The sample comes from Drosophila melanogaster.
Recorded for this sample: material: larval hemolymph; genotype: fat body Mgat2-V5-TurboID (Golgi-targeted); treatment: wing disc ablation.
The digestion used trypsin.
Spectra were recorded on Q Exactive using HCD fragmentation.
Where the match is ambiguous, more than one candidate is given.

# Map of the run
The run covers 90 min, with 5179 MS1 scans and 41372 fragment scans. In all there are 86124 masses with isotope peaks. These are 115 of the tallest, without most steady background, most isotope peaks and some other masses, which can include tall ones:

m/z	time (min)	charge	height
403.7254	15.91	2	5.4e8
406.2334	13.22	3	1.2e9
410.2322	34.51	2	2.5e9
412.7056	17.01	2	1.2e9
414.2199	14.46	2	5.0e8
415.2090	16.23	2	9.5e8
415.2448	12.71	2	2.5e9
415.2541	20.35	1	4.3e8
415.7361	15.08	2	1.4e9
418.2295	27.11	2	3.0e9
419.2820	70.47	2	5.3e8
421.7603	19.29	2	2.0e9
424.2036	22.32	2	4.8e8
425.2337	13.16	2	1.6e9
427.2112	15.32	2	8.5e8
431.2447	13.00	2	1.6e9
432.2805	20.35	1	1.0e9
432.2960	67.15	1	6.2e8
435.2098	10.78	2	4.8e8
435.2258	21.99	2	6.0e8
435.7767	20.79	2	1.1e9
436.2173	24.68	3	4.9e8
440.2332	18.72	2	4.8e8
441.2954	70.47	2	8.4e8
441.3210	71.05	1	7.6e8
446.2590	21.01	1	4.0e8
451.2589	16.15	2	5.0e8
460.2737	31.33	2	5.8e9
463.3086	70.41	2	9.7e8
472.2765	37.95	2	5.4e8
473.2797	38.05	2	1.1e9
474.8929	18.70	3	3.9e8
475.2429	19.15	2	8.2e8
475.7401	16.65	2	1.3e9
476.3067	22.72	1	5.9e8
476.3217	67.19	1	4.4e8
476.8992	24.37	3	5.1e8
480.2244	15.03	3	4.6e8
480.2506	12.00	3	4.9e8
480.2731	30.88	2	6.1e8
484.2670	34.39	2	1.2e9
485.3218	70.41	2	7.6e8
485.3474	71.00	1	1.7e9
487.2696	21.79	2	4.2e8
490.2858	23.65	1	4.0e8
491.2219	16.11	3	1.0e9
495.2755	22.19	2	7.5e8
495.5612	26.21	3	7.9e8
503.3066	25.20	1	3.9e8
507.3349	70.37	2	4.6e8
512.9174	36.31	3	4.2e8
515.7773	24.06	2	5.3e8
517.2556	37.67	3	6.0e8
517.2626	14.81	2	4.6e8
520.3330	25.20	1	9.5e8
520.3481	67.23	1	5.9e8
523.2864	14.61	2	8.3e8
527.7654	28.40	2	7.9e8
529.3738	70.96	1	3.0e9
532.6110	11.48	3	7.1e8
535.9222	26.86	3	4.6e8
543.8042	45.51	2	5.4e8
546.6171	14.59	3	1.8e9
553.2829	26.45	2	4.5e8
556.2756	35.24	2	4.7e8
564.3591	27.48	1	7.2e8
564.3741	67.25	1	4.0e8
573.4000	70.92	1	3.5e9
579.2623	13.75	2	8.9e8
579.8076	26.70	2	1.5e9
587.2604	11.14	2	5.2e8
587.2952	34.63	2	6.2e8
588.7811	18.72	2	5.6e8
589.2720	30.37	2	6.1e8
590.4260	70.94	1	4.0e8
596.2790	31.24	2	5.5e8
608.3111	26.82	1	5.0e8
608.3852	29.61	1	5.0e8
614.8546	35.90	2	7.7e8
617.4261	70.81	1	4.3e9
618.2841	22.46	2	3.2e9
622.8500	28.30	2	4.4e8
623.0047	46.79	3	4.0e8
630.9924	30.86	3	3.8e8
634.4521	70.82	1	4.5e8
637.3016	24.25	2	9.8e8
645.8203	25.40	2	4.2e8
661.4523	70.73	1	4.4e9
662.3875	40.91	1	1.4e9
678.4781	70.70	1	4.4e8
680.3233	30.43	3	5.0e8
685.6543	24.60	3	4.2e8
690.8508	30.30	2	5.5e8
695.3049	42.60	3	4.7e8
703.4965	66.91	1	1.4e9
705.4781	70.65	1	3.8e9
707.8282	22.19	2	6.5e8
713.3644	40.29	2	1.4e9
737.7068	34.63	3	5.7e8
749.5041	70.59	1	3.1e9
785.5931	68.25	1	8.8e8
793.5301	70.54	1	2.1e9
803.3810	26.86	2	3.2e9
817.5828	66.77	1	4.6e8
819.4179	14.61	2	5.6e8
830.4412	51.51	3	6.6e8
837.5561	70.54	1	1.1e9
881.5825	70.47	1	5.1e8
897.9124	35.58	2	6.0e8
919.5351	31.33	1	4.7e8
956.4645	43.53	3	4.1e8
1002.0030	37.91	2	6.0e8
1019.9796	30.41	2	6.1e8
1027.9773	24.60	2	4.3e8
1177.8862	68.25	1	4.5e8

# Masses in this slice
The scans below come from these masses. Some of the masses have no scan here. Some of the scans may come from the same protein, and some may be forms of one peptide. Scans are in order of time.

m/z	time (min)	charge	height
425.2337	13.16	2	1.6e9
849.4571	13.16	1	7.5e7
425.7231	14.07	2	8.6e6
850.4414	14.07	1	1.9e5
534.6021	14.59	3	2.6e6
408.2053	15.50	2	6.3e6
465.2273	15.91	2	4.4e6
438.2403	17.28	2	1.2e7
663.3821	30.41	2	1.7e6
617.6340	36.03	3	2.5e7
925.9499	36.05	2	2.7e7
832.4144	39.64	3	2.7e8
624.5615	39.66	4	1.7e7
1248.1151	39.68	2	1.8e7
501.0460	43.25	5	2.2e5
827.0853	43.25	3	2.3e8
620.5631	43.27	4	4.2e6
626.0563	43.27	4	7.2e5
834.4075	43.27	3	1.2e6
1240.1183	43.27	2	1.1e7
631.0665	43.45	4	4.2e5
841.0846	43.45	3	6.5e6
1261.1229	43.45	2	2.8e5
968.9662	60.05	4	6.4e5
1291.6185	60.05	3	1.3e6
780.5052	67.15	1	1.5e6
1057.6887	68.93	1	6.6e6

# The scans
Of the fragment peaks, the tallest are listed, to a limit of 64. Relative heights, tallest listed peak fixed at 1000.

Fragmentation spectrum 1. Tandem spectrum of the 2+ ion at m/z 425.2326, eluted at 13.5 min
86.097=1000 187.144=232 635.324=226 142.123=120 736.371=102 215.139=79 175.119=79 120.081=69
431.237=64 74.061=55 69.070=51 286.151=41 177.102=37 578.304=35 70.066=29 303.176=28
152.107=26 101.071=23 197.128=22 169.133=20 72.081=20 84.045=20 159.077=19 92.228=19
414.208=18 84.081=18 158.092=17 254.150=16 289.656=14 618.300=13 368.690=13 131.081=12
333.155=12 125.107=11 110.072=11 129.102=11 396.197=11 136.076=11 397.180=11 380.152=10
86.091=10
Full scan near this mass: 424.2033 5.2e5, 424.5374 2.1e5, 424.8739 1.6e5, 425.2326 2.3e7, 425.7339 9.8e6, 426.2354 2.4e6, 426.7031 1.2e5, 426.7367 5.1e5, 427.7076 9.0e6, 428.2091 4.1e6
Fragment assignments: [(74.061, "Imm-T"), (84.045, "Imm-Q-NH3"), (86.097, "Imm-L/I"), (101.071, "Imm-Q"), (120.081, "Imm-F"), (131.081, "int TG-CO"), (158.092, "y1-NH3"), (159.077, "int TG"), (175.119, "y1"), (187.144, "a2"), (197.128, "b2-H2O"), (215.139, "b2"), (254.150, "b3-H2O"), (286.151, "y2-NH3"), (289.656, "y4^2"), (303.176, "y2"), (333.155, "int GFQ"), (368.690, "y6^2"), (414.208, "y3-NH3"), (431.237, "y3"), (578.304, "y4"), (618.300, "y5-NH3"), (635.324, "y5"), (736.371, "y6")]
Ranking: {"ITGFQQR": 0.99}
From: Larval serum protein 1 alpha chain (Lsp1alpha, P11995)

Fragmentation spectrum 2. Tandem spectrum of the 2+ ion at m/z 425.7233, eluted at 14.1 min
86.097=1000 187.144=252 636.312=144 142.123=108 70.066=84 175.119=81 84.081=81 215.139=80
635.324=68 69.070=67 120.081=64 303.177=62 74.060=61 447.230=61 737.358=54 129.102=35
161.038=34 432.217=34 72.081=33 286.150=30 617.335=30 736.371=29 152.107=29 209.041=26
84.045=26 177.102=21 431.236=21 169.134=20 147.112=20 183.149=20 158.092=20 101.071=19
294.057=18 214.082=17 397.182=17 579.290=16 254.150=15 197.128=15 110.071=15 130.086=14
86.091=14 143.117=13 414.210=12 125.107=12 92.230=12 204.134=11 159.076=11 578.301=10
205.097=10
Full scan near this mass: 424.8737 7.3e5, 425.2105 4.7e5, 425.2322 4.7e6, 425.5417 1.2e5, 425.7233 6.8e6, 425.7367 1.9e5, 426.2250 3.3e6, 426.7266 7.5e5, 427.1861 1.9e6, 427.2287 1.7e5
Relative to scan 1, this peptide measures about 0.98 Da heavier. The peaks in common include that scan's b2, y1 and y2. Shifted by that mass: scan 1's y3 to 432.217, y4 to 579.290, y5 to 636.312, y6 to 737.358.
Fragment assignments: [(74.060, "Imm-T"), (84.045, "Imm-Q-NH3"), (86.097, "Imm-L/I"), (101.071, "Imm-Q"), (120.081, "Imm-F"), (158.092, "y1-NH3"), (159.076, "int TG"), (175.119, "y1"), (177.102, "int GF-CO"), (187.144, "a2"), (197.128, "b2-H2O"), (205.097, "int GF"), (215.139, "b2"), (254.150, "b3-H2O"), (286.150, "y2-NH3"), (303.177, "y2"), (414.210, "y3-H2O"), (432.217, "y3"), (579.290, "y4"), (636.312, "y5"), (737.358, "y6")]
Ranking: {"ITGFQ(+0.98)QR": 0.95}
From: Larval serum protein 1 alpha chain (Lsp1alpha, P11995)

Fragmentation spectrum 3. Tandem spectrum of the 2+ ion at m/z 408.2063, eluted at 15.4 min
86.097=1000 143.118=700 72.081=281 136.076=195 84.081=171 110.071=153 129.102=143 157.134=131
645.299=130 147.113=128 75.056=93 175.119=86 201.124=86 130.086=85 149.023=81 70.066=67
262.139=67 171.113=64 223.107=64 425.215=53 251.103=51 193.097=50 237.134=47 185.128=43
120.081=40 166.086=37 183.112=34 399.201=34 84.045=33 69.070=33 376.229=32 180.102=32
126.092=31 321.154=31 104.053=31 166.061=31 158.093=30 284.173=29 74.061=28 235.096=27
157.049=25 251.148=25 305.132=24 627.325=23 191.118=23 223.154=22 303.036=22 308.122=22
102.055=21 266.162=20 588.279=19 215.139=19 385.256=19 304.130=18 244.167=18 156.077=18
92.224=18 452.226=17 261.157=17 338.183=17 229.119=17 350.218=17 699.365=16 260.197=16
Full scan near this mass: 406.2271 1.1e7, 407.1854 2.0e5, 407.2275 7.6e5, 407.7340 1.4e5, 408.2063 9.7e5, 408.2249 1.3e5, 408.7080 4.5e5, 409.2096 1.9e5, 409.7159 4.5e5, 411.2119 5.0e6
Fragment assignments: [(86.097, "Imm-L/I"), (136.076, "Imm-Y"), (143.118, "a2"), (158.093, "y1-NH3"), (171.113, "b2"), (175.119, "y1"), (223.107, "int YS-CO"), (251.103, "int YS"), (308.122, "int GYS"), (321.154, "y2-NH3"), (338.183, "y2"), (399.201, "parent-H2O^2"), (425.215, "y3"), (588.279, "y4"), (645.299, "y5")]
Ranking: {"GIGYSYR": 0.75}
From: Larval serum protein 1 alpha chain (Lsp1alpha, P11995) (or a close relative), if the peptide is right

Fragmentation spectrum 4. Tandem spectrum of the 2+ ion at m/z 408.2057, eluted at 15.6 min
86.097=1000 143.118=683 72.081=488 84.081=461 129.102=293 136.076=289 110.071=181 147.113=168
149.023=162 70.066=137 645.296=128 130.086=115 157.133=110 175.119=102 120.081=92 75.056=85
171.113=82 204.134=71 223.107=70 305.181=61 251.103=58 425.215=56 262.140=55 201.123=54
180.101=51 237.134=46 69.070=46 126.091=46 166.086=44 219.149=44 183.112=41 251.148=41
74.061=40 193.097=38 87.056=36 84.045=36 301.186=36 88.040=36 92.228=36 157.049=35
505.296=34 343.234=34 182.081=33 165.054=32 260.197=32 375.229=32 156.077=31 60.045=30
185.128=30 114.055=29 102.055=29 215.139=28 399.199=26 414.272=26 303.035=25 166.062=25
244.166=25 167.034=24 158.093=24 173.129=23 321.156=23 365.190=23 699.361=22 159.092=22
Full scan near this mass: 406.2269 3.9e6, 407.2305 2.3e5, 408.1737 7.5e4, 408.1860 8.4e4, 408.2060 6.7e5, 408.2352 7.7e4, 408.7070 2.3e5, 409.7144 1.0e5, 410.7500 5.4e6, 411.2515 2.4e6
Fragment assignments: no ion series assigned
Ranking: no confident match

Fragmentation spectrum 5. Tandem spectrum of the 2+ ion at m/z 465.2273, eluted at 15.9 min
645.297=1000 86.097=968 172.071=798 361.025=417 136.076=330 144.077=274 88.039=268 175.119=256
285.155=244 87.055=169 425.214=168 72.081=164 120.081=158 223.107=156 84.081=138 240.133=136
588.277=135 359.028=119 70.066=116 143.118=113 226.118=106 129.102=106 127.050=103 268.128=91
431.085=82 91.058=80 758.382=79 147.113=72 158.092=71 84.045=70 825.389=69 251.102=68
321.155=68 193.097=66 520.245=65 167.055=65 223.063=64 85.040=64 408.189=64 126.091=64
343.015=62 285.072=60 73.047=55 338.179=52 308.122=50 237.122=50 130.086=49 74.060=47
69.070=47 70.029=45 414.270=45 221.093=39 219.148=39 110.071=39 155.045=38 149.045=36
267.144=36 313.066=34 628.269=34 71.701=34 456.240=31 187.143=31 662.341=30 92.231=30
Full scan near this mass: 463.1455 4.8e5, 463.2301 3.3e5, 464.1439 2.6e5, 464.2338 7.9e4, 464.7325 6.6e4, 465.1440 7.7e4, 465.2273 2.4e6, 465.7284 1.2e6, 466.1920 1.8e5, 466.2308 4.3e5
Fragment assignments: [(86.097, "Imm-L/I"), (87.055, "a1"), (136.076, "Imm-Y"), (144.077, "a2"), (155.045, "b2-NH3"), (158.092, "y1-NH3"), (172.071, "b2"), (175.119, "y1"), (193.097, "int GY-CO"), (221.093, "int GY"), (223.107, "int YS-CO"), (251.102, "int YS"), (267.144, "b3-H2O"), (268.128, "b3-NH3"), (285.155, "b3"), (308.122, "int GYS"), (321.155, "y2-NH3"), (338.179, "y2"), (408.189, "y3-NH3"), (425.214, "y3"), (588.277, "y4"), (628.269, "y5-NH3"), (645.297, "y5"), (758.382, "y6")]
Ranking: {"NGIGYSYR": 0.99}
From: Larval serum protein 1 alpha chain (Lsp1alpha, P11995) (or a close relative)

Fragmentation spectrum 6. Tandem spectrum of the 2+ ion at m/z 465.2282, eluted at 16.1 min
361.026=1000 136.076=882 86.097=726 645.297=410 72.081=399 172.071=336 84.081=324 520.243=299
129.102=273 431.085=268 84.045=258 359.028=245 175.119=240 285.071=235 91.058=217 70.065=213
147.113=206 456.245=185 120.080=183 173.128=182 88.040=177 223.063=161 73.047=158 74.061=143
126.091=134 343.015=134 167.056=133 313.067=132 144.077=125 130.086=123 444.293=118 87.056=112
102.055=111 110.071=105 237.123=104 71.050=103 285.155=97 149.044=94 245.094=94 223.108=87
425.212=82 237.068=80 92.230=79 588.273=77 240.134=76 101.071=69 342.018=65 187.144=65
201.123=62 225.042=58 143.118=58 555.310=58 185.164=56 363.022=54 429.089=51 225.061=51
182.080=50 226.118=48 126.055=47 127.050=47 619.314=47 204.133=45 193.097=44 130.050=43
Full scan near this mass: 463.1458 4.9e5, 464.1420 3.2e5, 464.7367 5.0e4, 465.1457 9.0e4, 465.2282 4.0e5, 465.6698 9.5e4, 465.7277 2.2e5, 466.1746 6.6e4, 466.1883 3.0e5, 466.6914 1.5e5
Same precursor as scan 5 and at about the same time. Shared peaks include that scan's b2, b3, y1, y3, y4 and y5.
Fragment assignments: [(86.097, "Imm-L/I"), (87.056, "a1"), (136.076, "Imm-Y"), (144.077, "a2"), (172.071, "b2"), (175.119, "y1"), (285.155, "b3"), (425.212, "y3"), (588.273, "y4"), (645.297, "y5")]
Ranking: {"NGIGYSYR": 0.75}
From: Larval serum protein 1 alpha chain (Lsp1alpha, P11995) (or a close relative), if the peptide is right

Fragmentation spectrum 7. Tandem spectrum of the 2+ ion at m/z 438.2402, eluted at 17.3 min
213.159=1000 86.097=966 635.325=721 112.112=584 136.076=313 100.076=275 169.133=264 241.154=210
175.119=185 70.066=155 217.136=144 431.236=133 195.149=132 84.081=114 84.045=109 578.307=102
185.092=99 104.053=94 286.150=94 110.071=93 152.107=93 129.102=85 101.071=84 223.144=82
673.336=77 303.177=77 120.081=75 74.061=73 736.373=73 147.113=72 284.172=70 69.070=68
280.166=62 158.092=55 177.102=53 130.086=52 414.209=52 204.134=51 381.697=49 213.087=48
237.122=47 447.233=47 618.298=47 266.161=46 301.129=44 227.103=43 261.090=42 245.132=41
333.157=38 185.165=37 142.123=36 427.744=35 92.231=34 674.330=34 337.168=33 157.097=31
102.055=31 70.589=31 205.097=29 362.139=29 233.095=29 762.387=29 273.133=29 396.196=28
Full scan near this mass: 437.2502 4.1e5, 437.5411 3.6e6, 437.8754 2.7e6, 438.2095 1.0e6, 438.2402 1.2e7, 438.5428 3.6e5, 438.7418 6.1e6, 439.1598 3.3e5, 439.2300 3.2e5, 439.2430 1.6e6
Against scan 1, this peptide measures about 26.02 Da heavier. Shared peaks include scan 1's y1, y2, y3, y4, y5 and y6. Shifted by that mass: that scan's b2 to 241.154.
Fragment assignments: [(74.061, "Imm-T"), (84.045, "Imm-Q-NH3"), (86.097, "Imm-L/I"), (101.071, "Imm-Q"), (112.112, "a1"), (120.081, "Imm-F"), (158.092, "y1-NH3"), (175.119, "y1"), (177.102, "int GF-CO"), (205.097, "int GF"), (213.159, "a2"), (223.144, "b2-H2O"), (241.154, "b2"), (280.166, "b3-H2O"), (286.150, "y2-NH3"), (303.177, "y2"), (333.157, "int GFQ"), (414.209, "y3-NH3"), (431.236, "y3"), (578.307, "y4"), (618.298, "y5-NH3"), (635.325, "y5"), (736.373, "y6")]
Ranking: {"(+26.02)-ITGFQQR": 0.80}
From: Larval serum protein 1 alpha chain (Lsp1alpha, P11995), if the peptide is right

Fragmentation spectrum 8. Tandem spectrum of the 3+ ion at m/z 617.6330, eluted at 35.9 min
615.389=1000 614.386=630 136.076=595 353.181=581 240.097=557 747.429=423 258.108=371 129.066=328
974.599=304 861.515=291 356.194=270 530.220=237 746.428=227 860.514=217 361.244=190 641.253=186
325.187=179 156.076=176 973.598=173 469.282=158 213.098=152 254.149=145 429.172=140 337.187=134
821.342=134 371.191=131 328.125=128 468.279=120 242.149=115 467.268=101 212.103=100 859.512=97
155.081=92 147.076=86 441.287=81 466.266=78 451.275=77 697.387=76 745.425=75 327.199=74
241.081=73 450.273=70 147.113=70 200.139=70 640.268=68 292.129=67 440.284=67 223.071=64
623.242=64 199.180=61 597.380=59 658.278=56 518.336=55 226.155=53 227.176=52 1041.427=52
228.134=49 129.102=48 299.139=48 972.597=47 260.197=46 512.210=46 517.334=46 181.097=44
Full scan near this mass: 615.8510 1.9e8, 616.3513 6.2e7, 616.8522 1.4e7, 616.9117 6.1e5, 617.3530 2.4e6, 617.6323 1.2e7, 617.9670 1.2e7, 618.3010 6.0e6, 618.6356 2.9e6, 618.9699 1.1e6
Fragment assignments: [(136.076, "Imm-Y"), (156.076, "y1"), (213.098, "y2"), (242.149, "b2"), (328.125, "y3"), (356.194, "b3"), (429.172, "y4"), (512.210, "y5-H2O"), (530.220, "y5"), (640.268, "y6-H2O"), (641.253, "y6-NH3"), (658.278, "y6"), (697.387, "b6"), (821.342, "y7"), (1041.427, "y9")]
Ranking: {"IQNIVELGYYQTTDGH": 0.99}
From: Larval serum protein 1 alpha chain (Lsp1alpha, P11995)

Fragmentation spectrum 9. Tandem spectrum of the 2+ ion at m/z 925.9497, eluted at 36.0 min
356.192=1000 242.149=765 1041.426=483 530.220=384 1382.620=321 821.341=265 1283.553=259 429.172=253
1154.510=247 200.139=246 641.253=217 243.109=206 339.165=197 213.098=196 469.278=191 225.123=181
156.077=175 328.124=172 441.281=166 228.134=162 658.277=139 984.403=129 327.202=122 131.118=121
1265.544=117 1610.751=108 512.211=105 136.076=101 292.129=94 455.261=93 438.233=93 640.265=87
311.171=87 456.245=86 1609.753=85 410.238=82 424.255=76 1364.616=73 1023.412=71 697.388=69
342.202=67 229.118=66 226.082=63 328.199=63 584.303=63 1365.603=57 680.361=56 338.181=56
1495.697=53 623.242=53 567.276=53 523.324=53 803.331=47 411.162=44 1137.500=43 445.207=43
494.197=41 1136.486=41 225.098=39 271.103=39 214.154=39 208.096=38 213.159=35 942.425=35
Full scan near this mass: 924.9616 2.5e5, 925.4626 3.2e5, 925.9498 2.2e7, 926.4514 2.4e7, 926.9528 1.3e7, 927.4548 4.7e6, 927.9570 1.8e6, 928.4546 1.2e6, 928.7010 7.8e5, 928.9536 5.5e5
Same neutral mass as scan 8, at another charge and at about the same time. The peaks in common include scan 8's y1, y2, y3, y4, y5, y6, y7 and y9.
Fragment assignments: [(136.076, "Imm-Y"), (156.077, "y1"), (200.139, "int NI-CO"), (213.098, "y2"), (213.159, "int IV"), (214.154, "a2"), (225.123, "b2-NH3"), (228.134, "int NI"), (229.118, "int VE"), (242.149, "b2"), (243.109, "int QN"), (292.129, "int YQ"), (327.202, "int NIV"), (328.124, "y3"), (328.199, "a3"), (338.181, "b3-H2O"), (339.165, "b3-NH3"), (342.202, "int IVE"), (356.192, "b3"), (411.162, "y4-H2O"), (429.172, "y4"), (441.281, "a4"), (455.261, "int QNIV"), (456.245, "int NIVE"), (469.278, "b4"), (512.211, "y5-H2O"), (530.220, "y5"), (640.265, "y6-H2O"), (641.253, "y6-NH3"), (658.277, "y6"), (680.361, "b6-NH3"), (697.388, "b6"), (803.331, "y7-H2O"), (821.341, "y7"), (984.403, "y8"), (1023.412, "y9-H2O"), (1041.426, "y9"), (1154.510, "y10"), (1265.544, "y11-H2O"), (1283.553, "y11"), (1364.616, "y12-H2O"), (1365.603, "y12-NH3"), (1382.620, "y12"), (1495.697, "y13"), (1609.753, "y14"), (1610.751, "y14+i")]
Ranking: {"IQNIVELGYYQTTDGH": 0.99}
From: Larval serum protein 1 alpha chain (Lsp1alpha, P11995)

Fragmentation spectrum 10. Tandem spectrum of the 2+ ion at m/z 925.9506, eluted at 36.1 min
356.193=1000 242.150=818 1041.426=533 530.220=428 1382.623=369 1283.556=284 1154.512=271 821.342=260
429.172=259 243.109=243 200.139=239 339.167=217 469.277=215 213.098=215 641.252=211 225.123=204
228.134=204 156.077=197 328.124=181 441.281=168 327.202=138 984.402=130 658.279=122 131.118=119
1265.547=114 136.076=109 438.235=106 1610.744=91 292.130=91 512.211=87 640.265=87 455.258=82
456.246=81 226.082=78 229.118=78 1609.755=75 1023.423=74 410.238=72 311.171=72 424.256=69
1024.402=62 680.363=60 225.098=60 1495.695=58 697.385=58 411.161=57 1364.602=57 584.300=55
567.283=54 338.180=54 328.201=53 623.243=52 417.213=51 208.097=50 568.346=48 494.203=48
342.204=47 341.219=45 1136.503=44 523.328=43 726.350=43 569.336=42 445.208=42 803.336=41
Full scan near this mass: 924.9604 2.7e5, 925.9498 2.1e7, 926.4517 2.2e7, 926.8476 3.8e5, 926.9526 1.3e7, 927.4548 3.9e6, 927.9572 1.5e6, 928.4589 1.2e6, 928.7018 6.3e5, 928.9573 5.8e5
Same precursor as scan 9 and at about the same time. The peaks in common include that scan's y7, y8, y9, y10, y11, y12, y13 and y14.
Fragment assignments: [(136.076, "Imm-Y"), (156.077, "y1"), (200.139, "int NI-CO"), (213.098, "y2"), (225.123, "b2-NH3"), (228.134, "int NI"), (229.118, "int VE"), (242.150, "b2"), (243.109, "int QN"), (292.130, "int YQ"), (327.202, "int NIV"), (328.124, "y3"), (328.201, "a3"), (338.180, "b3-H2O"), (339.167, "b3-NH3"), (342.204, "int IVE"), (356.193, "b3"), (411.161, "y4-H2O"), (429.172, "y4"), (441.281, "a4"), (455.258, "int QNIV"), (456.246, "int NIVE"), (469.277, "b4"), (512.211, "y5-H2O"), (530.220, "y5"), (568.346, "b5"), (640.265, "y6-H2O"), (641.252, "y6-NH3"), (658.279, "y6"), (680.363, "b6-NH3"), (697.385, "b6"), (803.336, "y7-H2O"), (821.342, "y7"), (984.402, "y8"), (1023.423, "y9-H2O"), (1024.402, "y9-NH3"), (1041.426, "y9"), (1136.503, "y10-H2O"), (1154.512, "y10"), (1265.547, "y11-H2O"), (1283.556, "y11"), (1364.602, "y12-H2O"), (1382.623, "y12"), (1495.695, "y13"), (1609.755, "y14"), (1610.744, "y14+i")]
Ranking: {"IQNIVELGYYQTTDGH": 0.99}
From: Larval serum protein 1 alpha chain (Lsp1alpha, P11995)

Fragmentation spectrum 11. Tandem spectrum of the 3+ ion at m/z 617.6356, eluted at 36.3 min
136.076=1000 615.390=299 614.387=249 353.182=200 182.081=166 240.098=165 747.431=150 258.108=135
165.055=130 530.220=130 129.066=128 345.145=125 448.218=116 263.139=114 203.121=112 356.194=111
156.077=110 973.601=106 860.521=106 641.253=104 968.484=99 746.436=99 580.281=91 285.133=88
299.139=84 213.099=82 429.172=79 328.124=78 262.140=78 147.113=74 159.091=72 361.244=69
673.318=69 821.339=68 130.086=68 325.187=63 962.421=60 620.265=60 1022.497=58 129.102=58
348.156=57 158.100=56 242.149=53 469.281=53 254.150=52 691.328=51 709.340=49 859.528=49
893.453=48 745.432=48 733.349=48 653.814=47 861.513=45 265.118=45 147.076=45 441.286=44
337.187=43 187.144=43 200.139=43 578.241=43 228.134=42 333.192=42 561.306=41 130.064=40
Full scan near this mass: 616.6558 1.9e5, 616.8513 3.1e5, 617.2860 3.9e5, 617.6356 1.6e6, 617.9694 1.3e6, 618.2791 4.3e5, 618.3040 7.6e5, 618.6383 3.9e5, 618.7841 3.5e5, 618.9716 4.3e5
The same neutral mass as scan 9, in a different charge state and at about the same time. The peaks in common include that scan's b3, b4, y1, y2, y3, y4, y5 and y7.
Fragment assignments: [(136.076, "Imm-Y"), (156.077, "y1"), (213.099, "y2"), (242.149, "b2"), (328.124, "y3"), (356.194, "b3"), (429.172, "y4"), (469.281, "b4"), (530.220, "y5"), (641.253, "y6-NH3"), (821.339, "y7")]
Ranking: {"IQNIVELGYYQTTDGH": 0.99}
From: Larval serum protein 1 alpha chain (Lsp1alpha, P11995)

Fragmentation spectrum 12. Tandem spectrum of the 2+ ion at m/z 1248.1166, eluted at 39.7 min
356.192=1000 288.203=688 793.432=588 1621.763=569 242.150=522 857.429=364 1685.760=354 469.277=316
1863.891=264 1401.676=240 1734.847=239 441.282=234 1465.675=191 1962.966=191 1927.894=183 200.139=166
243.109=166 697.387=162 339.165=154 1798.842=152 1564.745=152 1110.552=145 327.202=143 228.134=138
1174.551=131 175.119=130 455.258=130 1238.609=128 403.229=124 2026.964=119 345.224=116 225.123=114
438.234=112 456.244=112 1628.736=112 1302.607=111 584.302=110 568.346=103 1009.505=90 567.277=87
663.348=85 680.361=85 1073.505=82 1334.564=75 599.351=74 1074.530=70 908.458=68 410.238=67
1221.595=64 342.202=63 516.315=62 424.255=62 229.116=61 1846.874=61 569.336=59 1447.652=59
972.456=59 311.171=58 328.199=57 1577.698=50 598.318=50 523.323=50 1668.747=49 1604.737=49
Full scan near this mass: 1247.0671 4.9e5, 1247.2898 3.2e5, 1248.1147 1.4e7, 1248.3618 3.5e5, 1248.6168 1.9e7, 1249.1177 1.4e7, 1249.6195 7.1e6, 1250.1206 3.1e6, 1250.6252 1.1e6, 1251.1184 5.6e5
Against scan 10, the neutral mass is about 644.33 Da heavier. Recurring here: scan 10's b2, b3, b4, b5 and b6. Moved by the same mass: that scan's y2 to 857.429 (y7 here), y3 to 972.456 (y8 here), y4 to 1073.505 (y9 here), y5 to 1174.551 (y10 here), y6 to 1302.607 (y11 here).
Fragment assignments: [(175.119, "y1"), (200.139, "int NI-CO"), (225.123, "b2-NH3"), (228.134, "int NI"), (242.150, "b2"), (243.109, "int QN"), (288.203, "y2"), (327.202, "int NIV"), (328.199, "a3"), (339.165, "b3-NH3"), (342.202, "int IVE"), (356.192, "b3"), (403.229, "y3"), (441.282, "a4"), (455.258, "int QNIV"), (456.244, "int NIVE"), (469.277, "b4"), (516.315, "y4"), (568.346, "b5"), (599.351, "y5-CH4SO"), (663.348, "y5"), (680.361, "b6-NH3"), (697.387, "b6"), (793.432, "y7-CH4SO"), (857.429, "y7"), (908.458, "y8-CH4SO"), (972.456, "y8"), (1009.505, "y9-CH4SO"), (1073.505, "y9"), (1110.552, "y10-CH4SO"), (1174.551, "y10"), (1238.609, "y11-CH4SO"), (1302.607, "y11"), (1401.676, "y12-CH4SO"), (1447.652, "y12-H2O"), (1465.675, "y12"), (1564.745, "y13-CH4SO"), (1621.763, "b14-NH3"), (1628.736, "y13"), (1685.760, "y14"), (1734.847, "y15-CH4SO"), (1798.842, "y15"), (1863.891, "y16-CH4SO"), (1927.894, "y16"), (1962.966, "y17-CH4SO"), (2026.964, "y17")]
Ranking: {"IQNIVELGYYQTTDGHM(+15.99)IDLR": 0.99}
From: Larval serum protein 1 alpha chain (Lsp1alpha, P11995)

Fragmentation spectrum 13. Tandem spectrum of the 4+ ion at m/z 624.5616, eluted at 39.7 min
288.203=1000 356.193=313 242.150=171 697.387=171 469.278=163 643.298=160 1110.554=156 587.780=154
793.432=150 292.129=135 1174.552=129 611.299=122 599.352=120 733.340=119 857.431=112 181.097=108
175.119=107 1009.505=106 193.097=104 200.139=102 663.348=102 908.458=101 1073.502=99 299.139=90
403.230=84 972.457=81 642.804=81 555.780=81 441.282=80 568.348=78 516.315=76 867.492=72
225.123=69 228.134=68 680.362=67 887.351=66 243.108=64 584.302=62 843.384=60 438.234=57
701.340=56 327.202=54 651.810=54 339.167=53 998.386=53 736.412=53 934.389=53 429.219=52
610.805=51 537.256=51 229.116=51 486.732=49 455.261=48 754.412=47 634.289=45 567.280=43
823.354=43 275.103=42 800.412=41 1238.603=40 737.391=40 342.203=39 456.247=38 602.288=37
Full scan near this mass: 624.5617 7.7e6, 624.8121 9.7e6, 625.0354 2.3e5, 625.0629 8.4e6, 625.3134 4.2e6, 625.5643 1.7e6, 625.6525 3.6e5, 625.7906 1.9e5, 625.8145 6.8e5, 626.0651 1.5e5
The same neutral mass as scan 12, in a different charge state and at about the same time. Recurring here: scan 12's y2, y3, y4, y5, y7, y8, y9 and y10.
Fragment assignments: [(175.119, "y1"), (200.139, "int NI-CO"), (225.123, "b2-NH3"), (228.134, "int NI"), (229.116, "int VE"), (242.150, "b2"), (243.108, "int QN"), (288.203, "y2"), (292.129, "int YQ"), (327.202, "int NIV"), (339.167, "b3-NH3"), (342.203, "int IVE"), (356.193, "b3"), (403.230, "y3"), (429.219, "y7^2"), (441.282, "a4"), (455.261, "int QNIV"), (456.247, "int NIVE"), (469.278, "b4"), (486.732, "y8^2"), (516.315, "y4"), (537.256, "y9^2"), (555.780, "y10-CH4SO^2"), (568.348, "b5"), (587.780, "y10^2"), (599.352, "y5-CH4SO"), (642.804, "y11-H2O^2"), (643.298, "y16^3"), (651.810, "y11^2"), (663.348, "y5"), (680.362, "b6-NH3"), (697.387, "b6"), (701.340, "y12-CH4SO^2"), (733.340, "y12^2"), (736.412, "y6-CH4SO"), (793.432, "y7-CH4SO"), (800.412, "y6"), (843.384, "y14^2"), (857.431, "y7"), (867.492, "b8"), (908.458, "y8-CH4SO"), (972.457, "y8"), (1009.505, "y9-CH4SO"), (1073.502, "y9"), (1110.554, "y10-CH4SO"), (1174.552, "y10")]
Ranking: {"IQNIVELGYYQTTDGHM(+15.99)IDLR": 0.99}
From: Larval serum protein 1 alpha chain (Lsp1alpha, P11995)

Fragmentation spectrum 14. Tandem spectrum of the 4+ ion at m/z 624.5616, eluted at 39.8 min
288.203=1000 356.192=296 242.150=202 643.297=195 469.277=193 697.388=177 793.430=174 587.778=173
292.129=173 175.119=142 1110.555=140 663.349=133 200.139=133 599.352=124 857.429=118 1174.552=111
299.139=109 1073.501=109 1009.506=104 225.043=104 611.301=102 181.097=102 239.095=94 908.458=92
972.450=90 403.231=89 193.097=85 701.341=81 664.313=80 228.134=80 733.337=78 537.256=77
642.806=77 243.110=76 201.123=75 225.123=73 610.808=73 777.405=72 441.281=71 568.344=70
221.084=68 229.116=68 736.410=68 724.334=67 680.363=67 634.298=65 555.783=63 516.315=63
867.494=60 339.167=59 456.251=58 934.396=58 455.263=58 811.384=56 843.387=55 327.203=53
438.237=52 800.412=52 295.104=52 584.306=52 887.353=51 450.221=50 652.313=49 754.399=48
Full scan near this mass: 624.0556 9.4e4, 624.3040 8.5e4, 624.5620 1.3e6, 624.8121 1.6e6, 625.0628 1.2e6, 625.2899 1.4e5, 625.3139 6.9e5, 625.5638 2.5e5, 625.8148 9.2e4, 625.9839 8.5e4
Same precursor as scan 13 and at about the same time. Recurring here: that scan's y8, y9, y9^2, y10, y10^2, y12^2, y14^2 and y16^3.
Fragment assignments: [(175.119, "y1"), (200.139, "int NI-CO"), (201.123, "int VE-CO"), (225.123, "b2-NH3"), (228.134, "int NI"), (229.116, "int VE"), (242.150, "b2"), (243.110, "int QN"), (288.203, "y2"), (292.129, "int YQ"), (327.203, "int NIV"), (339.167, "b3-NH3"), (356.192, "b3"), (403.231, "y3"), (441.281, "a4"), (455.263, "int QNIV"), (469.277, "b4"), (516.315, "y4"), (537.256, "y9^2"), (555.783, "y10-CH4SO^2"), (568.344, "b5"), (587.778, "y10^2"), (599.352, "y5-CH4SO"), (642.806, "y11-H2O^2"), (643.297, "y16^3"), (663.349, "y5"), (680.363, "b6-NH3"), (697.388, "b6"), (701.341, "y12-CH4SO^2"), (724.334, "y12-H2O^2"), (733.337, "y12^2"), (736.410, "y6-CH4SO"), (793.430, "y7-CH4SO"), (800.412, "y6"), (811.384, "y14-CH4SO^2"), (843.387, "y14^2"), (857.429, "y7"), (867.494, "b8"), (908.458, "y8-CH4SO"), (972.450, "y8"), (1009.506, "y9-CH4SO"), (1073.501, "y9"), (1110.555, "y10-CH4SO"), (1174.552, "y10")]
Ranking: {"IQNIVELGYYQTTDGHM(+15.99)IDLR": 0.99}
From: Larval serum protein 1 alpha chain (Lsp1alpha, P11995)

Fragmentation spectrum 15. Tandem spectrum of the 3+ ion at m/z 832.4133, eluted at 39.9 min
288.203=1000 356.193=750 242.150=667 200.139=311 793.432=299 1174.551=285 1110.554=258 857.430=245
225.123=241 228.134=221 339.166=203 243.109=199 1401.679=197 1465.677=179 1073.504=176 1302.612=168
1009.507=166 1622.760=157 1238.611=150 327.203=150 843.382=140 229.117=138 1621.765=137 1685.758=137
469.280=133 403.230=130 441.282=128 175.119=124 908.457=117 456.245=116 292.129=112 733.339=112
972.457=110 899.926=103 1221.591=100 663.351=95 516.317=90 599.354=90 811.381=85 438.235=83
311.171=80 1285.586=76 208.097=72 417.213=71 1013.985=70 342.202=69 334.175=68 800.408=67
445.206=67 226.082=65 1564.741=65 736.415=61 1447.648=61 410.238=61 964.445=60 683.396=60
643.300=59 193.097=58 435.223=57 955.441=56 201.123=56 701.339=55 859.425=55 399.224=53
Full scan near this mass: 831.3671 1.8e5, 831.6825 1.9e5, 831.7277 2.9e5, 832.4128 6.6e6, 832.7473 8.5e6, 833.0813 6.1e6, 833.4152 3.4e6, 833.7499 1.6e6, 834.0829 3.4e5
Same neutral mass as scan 12, in a different charge state and at about the same time. Shared peaks include scan 12's y5, y7, y8, y9, y10, y11, y12 and y14.
Fragment assignments: [(175.119, "y1"), (200.139, "int NI-CO"), (201.123, "int VE-CO"), (225.123, "b2-NH3"), (228.134, "int NI"), (229.117, "int VE"), (242.150, "b2"), (243.109, "int QN"), (288.203, "y2"), (292.129, "int YQ"), (327.203, "int NIV"), (334.175, "int LGY"), (339.166, "b3-NH3"), (342.202, "int IVE"), (356.193, "b3"), (399.224, "int VELG"), (403.230, "y3"), (441.282, "a4"), (456.245, "int NIVE"), (469.280, "b4"), (516.317, "y4"), (599.354, "y5-CH4SO"), (643.300, "y11-NH3^2"), (663.351, "y5"), (701.339, "y12-CH4SO^2"), (733.339, "y12^2"), (793.432, "y7-CH4SO"), (800.408, "y6"), (811.381, "y14-CH4SO^2"), (843.382, "y14^2"), (857.430, "y7"), (899.926, "y15^2"), (908.457, "y8-CH4SO"), (964.445, "y16^2"), (972.457, "y8"), (1009.507, "y9-CH4SO"), (1013.985, "y17^2"), (1073.504, "y9"), (1110.554, "y10-CH4SO"), (1174.551, "y10"), (1238.611, "y11-CH4SO"), (1285.586, "y11-NH3"), (1302.612, "y11"), (1401.679, "y12-CH4SO"), (1465.677, "y12"), (1564.741, "y13-CH4SO"), (1621.765, "b14-NH3"), (1622.760, "b14-NH3+i"), (1685.758, "y14")]
Ranking: {"IQNIVELGYYQTTDGHM(+15.99)IDLR": 0.99}
From: Larval serum protein 1 alpha chain (Lsp1alpha, P11995)

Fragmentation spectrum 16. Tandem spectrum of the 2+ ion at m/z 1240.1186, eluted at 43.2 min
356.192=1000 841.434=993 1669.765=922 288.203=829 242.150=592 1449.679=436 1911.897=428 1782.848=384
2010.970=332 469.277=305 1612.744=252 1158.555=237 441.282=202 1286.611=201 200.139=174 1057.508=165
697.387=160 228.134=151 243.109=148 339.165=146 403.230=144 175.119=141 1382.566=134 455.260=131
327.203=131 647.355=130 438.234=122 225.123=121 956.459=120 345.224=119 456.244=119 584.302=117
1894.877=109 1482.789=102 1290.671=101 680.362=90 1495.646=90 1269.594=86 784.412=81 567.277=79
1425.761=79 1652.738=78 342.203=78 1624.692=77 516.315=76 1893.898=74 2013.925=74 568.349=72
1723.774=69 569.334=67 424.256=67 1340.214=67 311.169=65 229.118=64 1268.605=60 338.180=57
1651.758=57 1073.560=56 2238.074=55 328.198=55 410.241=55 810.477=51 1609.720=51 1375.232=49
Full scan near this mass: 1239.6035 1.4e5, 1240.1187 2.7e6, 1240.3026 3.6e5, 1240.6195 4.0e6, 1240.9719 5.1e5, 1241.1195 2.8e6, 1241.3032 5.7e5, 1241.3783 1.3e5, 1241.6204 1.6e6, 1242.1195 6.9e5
Against scan 13, this peptide measures about 15.99 Da lighter. Shared peaks include that scan's b3, b4, b5, b6, y1, y2, y3 and y4. Shifted by that mass: scan 13's y5 to 647.355, y6 to 784.412, y7 to 841.434, y8 to 956.459, y9 to 1057.508.
Fragment assignments: [(175.119, "y1"), (200.139, "int NI-CO"), (225.123, "b2-NH3"), (228.134, "int NI"), (229.118, "int VE"), (242.150, "b2"), (243.109, "int QN"), (288.203, "y2"), (327.203, "int NIV"), (328.198, "a3"), (338.180, "b3-H2O"), (339.165, "b3-NH3"), (342.203, "int IVE"), (356.192, "b3"), (403.230, "y3"), (441.282, "a4"), (455.260, "int QNIV"), (456.244, "int NIVE"), (469.277, "b4"), (516.315, "y4"), (568.349, "b5"), (647.355, "y5"), (680.362, "b6-NH3"), (697.387, "b6"), (784.412, "y6"), (810.477, "b7"), (841.434, "y7"), (956.459, "y8"), (1057.508, "y9"), (1158.555, "y10"), (1268.605, "y11-H2O"), (1269.594, "y11-NH3"), (1286.611, "y11"), (1449.679, "y12"), (1612.744, "y13"), (1651.758, "y14-H2O"), (1652.738, "y14-NH3"), (1669.765, "y14"), (1782.848, "y15"), (1894.877, "y16-NH3"), (1911.897, "y16"), (2010.970, "y17"), (2238.074, "y19")]
Ranking: {"IQNIVELGYYQTTDGHMIDLR": 0.99}
From: Larval serum protein 1 alpha chain (Lsp1alpha, P11995)

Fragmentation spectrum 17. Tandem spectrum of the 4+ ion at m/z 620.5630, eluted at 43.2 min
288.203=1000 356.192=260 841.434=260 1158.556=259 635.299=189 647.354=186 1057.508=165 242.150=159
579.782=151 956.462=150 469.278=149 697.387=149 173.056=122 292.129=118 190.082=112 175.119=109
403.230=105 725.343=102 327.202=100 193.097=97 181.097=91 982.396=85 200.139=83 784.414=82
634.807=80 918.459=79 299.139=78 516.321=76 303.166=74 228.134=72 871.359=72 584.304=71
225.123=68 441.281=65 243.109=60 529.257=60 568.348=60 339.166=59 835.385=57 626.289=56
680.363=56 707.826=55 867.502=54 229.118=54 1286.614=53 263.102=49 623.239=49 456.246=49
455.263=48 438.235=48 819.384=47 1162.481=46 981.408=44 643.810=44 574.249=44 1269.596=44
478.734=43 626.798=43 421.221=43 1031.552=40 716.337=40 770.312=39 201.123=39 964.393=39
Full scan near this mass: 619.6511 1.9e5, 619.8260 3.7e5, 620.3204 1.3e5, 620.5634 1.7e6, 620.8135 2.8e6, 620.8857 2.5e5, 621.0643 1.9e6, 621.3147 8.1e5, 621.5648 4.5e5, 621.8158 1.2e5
The same neutral mass as scan 16, in a different charge state and at about the same time. Recurring here: scan 16's y3, y5, y6, y7, y8, y9, y10 and y11.
Fragment assignments: [(173.056, "int DG"), (175.119, "y1"), (200.139, "int NI-CO"), (201.123, "int VE-CO"), (225.123, "b2-NH3"), (228.134, "int NI"), (229.118, "int VE"), (242.150, "b2"), (243.109, "int QN"), (288.203, "y2"), (292.129, "int YQ"), (327.202, "int NIV"), (339.166, "b3-NH3"), (356.192, "b3"), (403.230, "y3"), (421.221, "y7^2"), (441.281, "a4"), (455.263, "int QNIV"), (456.246, "int NIVE"), (469.278, "b4"), (478.734, "y8^2"), (529.257, "y9^2"), (568.348, "b5"), (579.782, "y10^2"), (634.807, "y11-H2O^2"), (635.299, "y11-NH3^2"), (643.810, "y11^2"), (647.354, "y5"), (680.363, "b6-NH3"), (697.387, "b6"), (716.337, "y12-H2O^2"), (725.343, "y12^2"), (784.414, "y6"), (835.385, "y14^2"), (841.434, "y7"), (956.462, "y8"), (1057.508, "y9"), (1158.556, "y10"), (1269.596, "y11-NH3"), (1286.614, "y11")]
Ranking: {"IQNIVELGYYQTTDGHMIDLR": 0.99}
From: Larval serum protein 1 alpha chain (Lsp1alpha, P11995)

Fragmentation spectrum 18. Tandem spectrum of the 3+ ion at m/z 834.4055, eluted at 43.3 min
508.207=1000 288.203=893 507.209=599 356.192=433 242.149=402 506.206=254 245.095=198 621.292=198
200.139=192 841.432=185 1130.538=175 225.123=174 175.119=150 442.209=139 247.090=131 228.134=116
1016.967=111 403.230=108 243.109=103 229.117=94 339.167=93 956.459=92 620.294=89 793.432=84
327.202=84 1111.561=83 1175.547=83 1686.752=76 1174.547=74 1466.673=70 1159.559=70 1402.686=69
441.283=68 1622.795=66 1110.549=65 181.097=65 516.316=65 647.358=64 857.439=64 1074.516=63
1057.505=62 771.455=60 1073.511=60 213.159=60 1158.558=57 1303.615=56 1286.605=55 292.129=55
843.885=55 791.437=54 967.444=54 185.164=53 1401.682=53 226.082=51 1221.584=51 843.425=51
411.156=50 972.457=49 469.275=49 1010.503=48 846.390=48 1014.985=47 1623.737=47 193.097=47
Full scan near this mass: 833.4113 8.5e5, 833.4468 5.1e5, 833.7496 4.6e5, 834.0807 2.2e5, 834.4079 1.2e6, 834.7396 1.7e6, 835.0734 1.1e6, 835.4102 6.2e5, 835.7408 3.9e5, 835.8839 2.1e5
Compared with scan 17, this peptide measures about 21.97 Da heavier. Shared peaks include that scan's y2, y3, y5, y7, y8, y9, y10 and y11.
Fragment assignments: [(175.119, "y1"), (225.123, "b2-NH3"), (242.149, "b2"), (288.203, "y2"), (327.202, "int NIV"), (339.167, "b3-NH3"), (356.192, "b3"), (403.230, "y3"), (441.283, "a4"), (469.275, "b4"), (516.316, "y4"), (647.358, "y5"), (841.432, "y7"), (956.459, "y8"), (967.444, "y16^2"), (1016.967, "y17^2"), (1057.505, "y9"), (1073.511, "y18^2"), (1130.538, "y19^2"), (1158.558, "y10"), (1159.559, "y10+i"), (1286.605, "y11")]
Ranking: {"IQNIVELGYYQTTDGHMIDLR and a sodium ion in place of a proton (+21.982 Da), position not fixed by the fragments": 0.90}
From: Larval serum protein 1 alpha chain (Lsp1alpha, P11995)

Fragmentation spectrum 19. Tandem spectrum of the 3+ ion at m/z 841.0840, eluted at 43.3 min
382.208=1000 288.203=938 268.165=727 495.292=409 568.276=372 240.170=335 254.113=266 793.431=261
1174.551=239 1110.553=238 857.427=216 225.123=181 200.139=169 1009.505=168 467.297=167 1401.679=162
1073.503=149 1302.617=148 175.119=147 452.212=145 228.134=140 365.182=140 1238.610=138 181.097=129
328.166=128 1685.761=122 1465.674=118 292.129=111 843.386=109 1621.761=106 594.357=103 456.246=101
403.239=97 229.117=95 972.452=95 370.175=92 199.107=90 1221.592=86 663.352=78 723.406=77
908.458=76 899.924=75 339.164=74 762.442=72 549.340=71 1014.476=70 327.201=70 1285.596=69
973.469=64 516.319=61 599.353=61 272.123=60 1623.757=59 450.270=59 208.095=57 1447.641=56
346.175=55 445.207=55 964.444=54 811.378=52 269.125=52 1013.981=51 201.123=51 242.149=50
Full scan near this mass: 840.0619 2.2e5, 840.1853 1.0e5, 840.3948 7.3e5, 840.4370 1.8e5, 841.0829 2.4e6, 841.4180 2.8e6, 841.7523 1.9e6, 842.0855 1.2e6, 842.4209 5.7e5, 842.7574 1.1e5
Against scan 12, the neutral mass is about 26.01 Da heavier. Shared peaks include scan 12's y5, y7, y8, y9, y10, y11, y12 and y14. Shifted by that mass: that scan's b2 to 268.165, b3 to 382.208, b4 to 495.292, b5 to 594.357, b6 to 723.406.
Fragment assignments: [(175.119, "y1"), (200.139, "int NI-CO"), (201.123, "int VE-CO"), (228.134, "int NI"), (229.117, "int VE"), (240.170, "a2"), (268.165, "b2"), (288.203, "y2"), (292.129, "int YQ"), (327.201, "int NIV"), (365.182, "b3-NH3"), (382.208, "b3"), (456.246, "int NIVE"), (467.297, "a4"), (495.292, "b4"), (516.319, "y4"), (594.357, "b5"), (599.353, "y5-CH4SO"), (663.352, "y5"), (723.406, "b6"), (793.431, "y7-CH4SO"), (811.378, "y14-CH4SO^2"), (843.386, "y14^2"), (857.427, "y7"), (899.924, "y15^2"), (908.458, "y8-CH4SO"), (964.444, "y16^2"), (972.452, "y8"), (1009.505, "y9-CH4SO"), (1013.981, "y17^2"), (1014.476, "y17^2+i"), (1073.503, "y9"), (1110.553, "y10-CH4SO"), (1174.551, "y10"), (1238.610, "y11-CH4SO"), (1302.617, "y11"), (1401.679, "y12-CH4SO"), (1465.674, "y12"), (1621.761, "y14-CH4SO"), (1685.761, "y14")]
Ranking: {"(+26.02)-IQNIVELGYYQTTDGHM(+15.99)IDLR": 0.85}
From: Larval serum protein 1 alpha chain (Lsp1alpha, P11995)

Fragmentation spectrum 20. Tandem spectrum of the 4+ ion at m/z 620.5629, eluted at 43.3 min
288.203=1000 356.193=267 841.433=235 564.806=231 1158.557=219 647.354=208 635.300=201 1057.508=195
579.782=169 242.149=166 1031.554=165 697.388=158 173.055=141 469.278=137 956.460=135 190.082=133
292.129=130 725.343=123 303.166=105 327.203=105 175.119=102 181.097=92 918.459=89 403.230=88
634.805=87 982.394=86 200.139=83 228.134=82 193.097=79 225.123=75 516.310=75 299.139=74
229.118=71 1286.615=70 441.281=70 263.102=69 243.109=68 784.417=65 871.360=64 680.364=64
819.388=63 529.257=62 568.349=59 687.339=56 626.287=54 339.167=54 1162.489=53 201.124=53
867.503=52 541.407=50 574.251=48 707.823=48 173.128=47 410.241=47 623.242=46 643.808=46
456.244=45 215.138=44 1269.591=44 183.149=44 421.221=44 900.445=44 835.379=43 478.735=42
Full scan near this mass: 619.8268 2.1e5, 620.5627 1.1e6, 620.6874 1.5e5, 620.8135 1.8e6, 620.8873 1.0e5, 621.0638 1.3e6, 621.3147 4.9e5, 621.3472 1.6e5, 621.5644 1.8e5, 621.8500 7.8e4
The same neutral mass as scan 16, at another charge and at about the same time. Recurring here: that scan's y4, y5, y6, y7, y8, y9, y10 and y11.
Fragment assignments: [(173.055, "int DG"), (175.119, "y1"), (200.139, "int NI-CO"), (201.124, "int VE-CO"), (225.123, "b2-NH3"), (228.134, "int NI"), (229.118, "int VE"), (242.149, "b2"), (243.109, "int QN"), (288.203, "y2"), (292.129, "int YQ"), (327.203, "int NIV"), (339.167, "b3-NH3"), (356.193, "b3"), (403.230, "y3"), (421.221, "y7^2"), (441.281, "a4"), (456.244, "int NIVE"), (469.278, "b4"), (478.735, "y8^2"), (516.310, "y4"), (529.257, "y9^2"), (568.349, "b5"), (579.782, "y10^2"), (634.805, "y11-H2O^2"), (635.300, "y11-NH3^2"), (643.808, "y11^2"), (647.354, "y5"), (680.364, "b6-NH3"), (697.388, "b6"), (725.343, "y12^2"), (784.417, "y6"), (835.379, "y14^2"), (841.433, "y7"), (956.460, "y8"), (1057.508, "y9"), (1158.557, "y10"), (1269.591, "y11-NH3"), (1286.615, "y11")]
Ranking: {"IQNIVELGYYQTTDGHMIDLR": 0.99}
From: Larval serum protein 1 alpha chain (Lsp1alpha, P11995)

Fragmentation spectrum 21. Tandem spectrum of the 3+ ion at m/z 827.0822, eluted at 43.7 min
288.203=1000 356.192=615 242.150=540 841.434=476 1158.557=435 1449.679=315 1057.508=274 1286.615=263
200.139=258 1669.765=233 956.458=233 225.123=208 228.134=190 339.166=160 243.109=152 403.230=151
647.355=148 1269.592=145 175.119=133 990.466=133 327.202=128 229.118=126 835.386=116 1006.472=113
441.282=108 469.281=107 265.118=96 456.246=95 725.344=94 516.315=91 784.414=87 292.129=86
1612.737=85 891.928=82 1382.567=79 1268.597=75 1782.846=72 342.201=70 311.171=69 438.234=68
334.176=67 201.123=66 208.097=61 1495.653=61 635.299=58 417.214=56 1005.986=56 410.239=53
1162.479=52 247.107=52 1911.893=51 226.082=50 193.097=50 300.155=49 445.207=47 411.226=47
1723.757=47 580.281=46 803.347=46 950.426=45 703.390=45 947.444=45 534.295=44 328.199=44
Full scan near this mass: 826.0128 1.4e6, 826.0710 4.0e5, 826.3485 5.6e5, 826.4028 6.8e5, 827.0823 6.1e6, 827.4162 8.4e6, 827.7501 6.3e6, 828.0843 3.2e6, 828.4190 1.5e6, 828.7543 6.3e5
The same neutral mass as scan 17, in a different charge state and at about the same time. The peaks in common include scan 17's y6, y7, y8, y9, y10, y11, y12^2 and y14^2.
Fragment assignments: [(175.119, "y1"), (200.139, "int NI-CO"), (201.123, "int VE-CO"), (225.123, "b2-NH3"), (228.134, "int NI"), (229.118, "int VE"), (242.150, "b2"), (243.109, "int QN"), (288.203, "y2"), (292.129, "int YQ"), (300.155, "int ELG"), (327.202, "int NIV"), (328.199, "a3"), (334.176, "int LGY"), (339.166, "b3-NH3"), (342.201, "int IVE"), (356.192, "b3"), (403.230, "y3"), (441.282, "a4"), (456.246, "int NIVE"), (469.281, "b4"), (516.315, "y4"), (635.299, "y11-NH3^2"), (647.355, "y5"), (725.344, "y12^2"), (784.414, "y6"), (835.386, "y14^2"), (841.434, "y7"), (891.928, "y15^2"), (947.444, "y16-H2O^2"), (956.458, "y8"), (1005.986, "y17^2"), (1057.508, "y9"), (1158.557, "y10"), (1268.597, "y11-H2O"), (1269.592, "y11-NH3"), (1286.615, "y11"), (1449.679, "y12"), (1612.737, "y13"), (1669.765, "y14"), (1782.846, "y15"), (1911.893, "y16")]
Ranking: {"IQNIVELGYYQTTDGHMIDLR": 0.99}
From: Larval serum protein 1 alpha chain (Lsp1alpha, P11995)

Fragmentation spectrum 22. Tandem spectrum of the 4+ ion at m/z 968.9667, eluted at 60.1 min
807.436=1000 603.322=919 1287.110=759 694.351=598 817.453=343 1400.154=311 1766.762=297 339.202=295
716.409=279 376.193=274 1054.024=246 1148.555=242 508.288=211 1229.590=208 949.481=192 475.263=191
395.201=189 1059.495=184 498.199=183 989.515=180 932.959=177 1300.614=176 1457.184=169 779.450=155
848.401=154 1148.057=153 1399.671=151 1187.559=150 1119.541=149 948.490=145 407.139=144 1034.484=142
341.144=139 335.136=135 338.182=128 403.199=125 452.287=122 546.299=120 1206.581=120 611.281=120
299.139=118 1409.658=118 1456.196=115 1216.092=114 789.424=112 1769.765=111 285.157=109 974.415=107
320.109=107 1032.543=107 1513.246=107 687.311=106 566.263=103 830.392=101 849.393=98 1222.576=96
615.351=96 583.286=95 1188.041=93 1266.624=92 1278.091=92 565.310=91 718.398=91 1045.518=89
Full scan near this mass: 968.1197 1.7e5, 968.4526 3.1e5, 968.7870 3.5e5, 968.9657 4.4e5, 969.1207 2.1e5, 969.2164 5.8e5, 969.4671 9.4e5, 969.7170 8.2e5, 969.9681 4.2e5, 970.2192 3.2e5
Fragment assignments: [(285.157, "int NGI"), (335.136, "int YNG"), (338.182, "b3"), (339.202, "int IPQ"), (341.144, "int DPQ"), (395.201, "b4"), (452.287, "int PQLI"), (498.199, "int YYNG"), (508.288, "b5"), (565.310, "b6"), (615.351, "int PQLIY"), (694.351, "b7"), (789.424, "b8-H2O"), (807.436, "b8"), (932.959, "b16^2"), (989.515, "b17^2"), (1032.543, "b10"), (1045.518, "b18-NH3^2"), (1054.024, "b18^2"), (1119.541, "b19^2"), (1148.057, "b20^2"), (1148.555, "b20^2+i"), (1229.590, "b21^2"), (1278.091, "b22-H2O^2"), (1287.110, "b22^2"), (1399.671, "b24^2"), (1456.196, "b25^2")]
Ranking: {"LSHGLGEIPQFSWFHQIEMGYDPQLIYYNGIGY": 0.99}
From: Larval serum protein 1 alpha chain (Lsp1alpha, P11995)

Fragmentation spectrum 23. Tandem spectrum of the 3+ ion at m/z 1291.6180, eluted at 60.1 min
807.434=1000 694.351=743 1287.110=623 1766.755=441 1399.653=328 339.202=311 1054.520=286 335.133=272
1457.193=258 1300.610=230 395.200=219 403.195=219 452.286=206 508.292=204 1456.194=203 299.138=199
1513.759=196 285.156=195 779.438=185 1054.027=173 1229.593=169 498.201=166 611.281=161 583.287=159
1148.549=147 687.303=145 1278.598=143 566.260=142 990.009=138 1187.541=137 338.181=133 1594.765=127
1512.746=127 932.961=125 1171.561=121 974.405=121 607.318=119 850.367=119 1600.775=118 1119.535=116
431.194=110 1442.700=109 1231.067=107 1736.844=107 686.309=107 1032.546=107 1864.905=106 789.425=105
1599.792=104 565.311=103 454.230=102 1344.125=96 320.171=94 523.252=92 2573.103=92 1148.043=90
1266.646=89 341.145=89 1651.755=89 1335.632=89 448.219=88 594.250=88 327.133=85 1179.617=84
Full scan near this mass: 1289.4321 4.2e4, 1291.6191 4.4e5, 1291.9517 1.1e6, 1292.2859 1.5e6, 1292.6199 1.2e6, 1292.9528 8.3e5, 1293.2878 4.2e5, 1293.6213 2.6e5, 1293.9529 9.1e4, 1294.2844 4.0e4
Same neutral mass as scan 22, at another charge and at about the same time. The peaks in common include scan 22's b16^2, b18^2, b19^2, b20^2, b21^2, b22^2, b24^2 and b25^2.
Fragment assignments: [(285.156, "int NGI"), (299.138, "int YY-CO"), (320.171, "b3-H2O"), (327.133, "int YY"), (335.133, "int YNG"), (338.181, "b3"), (339.202, "int IPQ"), (341.145, "int DPQ"), (395.200, "b4"), (431.194, "int IEMG"), (448.219, "int YNGI"), (452.286, "int PQLI"), (454.230, "int DPQL"), (498.201, "int YYNG"), (508.292, "b5"), (523.252, "y5"), (565.311, "b6"), (686.309, "y6"), (694.351, "b7"), (779.438, "a8"), (789.425, "b8-H2O"), (807.434, "b8"), (932.961, "b16^2"), (1032.546, "b10"), (1054.027, "b18^2"), (1054.520, "b18^2+i"), (1119.535, "b19^2"), (1148.043, "b20^2"), (1148.549, "b20^2+i"), (1179.617, "b11"), (1229.593, "b21^2"), (1266.646, "b12"), (1278.598, "b22-NH3^2"), (1287.110, "b22^2"), (1335.632, "b23^2"), (1399.653, "b24^2"), (1456.194, "b25^2"), (1512.746, "b26^2"), (1599.792, "b14"), (1736.844, "b15"), (1864.905, "b16")]
Ranking: {"LSHGLGEIPQFSWFHQIEMGYDPQLIYYNGIGY": 0.99}
From: Larval serum protein 1 alpha chain (Lsp1alpha, P11995)

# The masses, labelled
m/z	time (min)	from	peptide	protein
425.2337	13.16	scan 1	ITGFQQR	Lsp1alpha
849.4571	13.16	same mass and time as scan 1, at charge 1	ITGFQQR	Lsp1alpha
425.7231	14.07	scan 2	ITGFQ(+0.98)QR	Lsp1alpha
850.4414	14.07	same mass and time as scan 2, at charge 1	ITGFQ(+0.98)QR	Lsp1alpha
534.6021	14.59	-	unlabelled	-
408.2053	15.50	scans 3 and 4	GIGYSYR (uncertain)	Lsp1alpha (or a close relative), if the peptide is right
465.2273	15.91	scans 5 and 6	NGIGYSYR	Lsp1alpha (or a close relative)
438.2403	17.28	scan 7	(+26.02)-ITGFQQR (uncertain)	Lsp1alpha, if the peptide is right
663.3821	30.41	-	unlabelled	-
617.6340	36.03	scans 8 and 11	IQNIVELGYYQTTDGH	Lsp1alpha
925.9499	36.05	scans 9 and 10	IQNIVELGYYQTTDGH	Lsp1alpha
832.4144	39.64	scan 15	IQNIVELGYYQTTDGHM(+15.99)IDLR	Lsp1alpha
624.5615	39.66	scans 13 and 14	IQNIVELGYYQTTDGHM(+15.99)IDLR	Lsp1alpha
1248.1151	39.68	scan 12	IQNIVELGYYQTTDGHM(+15.99)IDLR	Lsp1alpha
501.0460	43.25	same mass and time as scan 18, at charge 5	IQNIVELGYYQTTDGHMIDLR, carrying a sodium ion in place of a proton (+21.982 Da) at an undetermined site	Lsp1alpha
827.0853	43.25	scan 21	IQNIVELGYYQTTDGHMIDLR	Lsp1alpha
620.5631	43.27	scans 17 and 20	IQNIVELGYYQTTDGHMIDLR	Lsp1alpha
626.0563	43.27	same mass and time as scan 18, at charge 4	IQNIVELGYYQTTDGHMIDLR with a sodium ion in place of a proton (+21.982 Da); the site is not settled	Lsp1alpha
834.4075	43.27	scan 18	IQNIVELGYYQTTDGHMIDLR with a sodium ion in place of a proton (+21.982 Da) (unlocalised)	Lsp1alpha
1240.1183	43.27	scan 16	IQNIVELGYYQTTDGHMIDLR	Lsp1alpha
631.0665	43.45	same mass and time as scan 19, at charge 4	(+26.02)-IQNIVELGYYQTTDGHM(+15.99)IDLR	Lsp1alpha
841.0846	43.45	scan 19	(+26.02)-IQNIVELGYYQTTDGHM(+15.99)IDLR	Lsp1alpha
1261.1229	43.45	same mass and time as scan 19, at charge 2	(+26.02)-IQNIVELGYYQTTDGHM(+15.99)IDLR	Lsp1alpha
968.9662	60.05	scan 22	LSHGLGEIPQFSWFHQIEMGYDPQLIYYNGIGY	Lsp1alpha
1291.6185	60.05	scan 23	LSHGLGEIPQFSWFHQIEMGYDPQLIYYNGIGY	Lsp1alpha
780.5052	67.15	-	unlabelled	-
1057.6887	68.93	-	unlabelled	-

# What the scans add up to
- Scans 1, 2, 5, 8, 9, 10, 11, 12, 13, 14, 15, 16, 17, 18, 19, 20, 21, 22 and 23: 5 peptides of Larval serum protein 1 alpha chain (Lsp1alpha, P11995). These scans cover residues 370-405 and 423-450 of its 816 residues. 1 of the peptides could also come from a close relative. Scans 3, 6 and 7 may belong here too.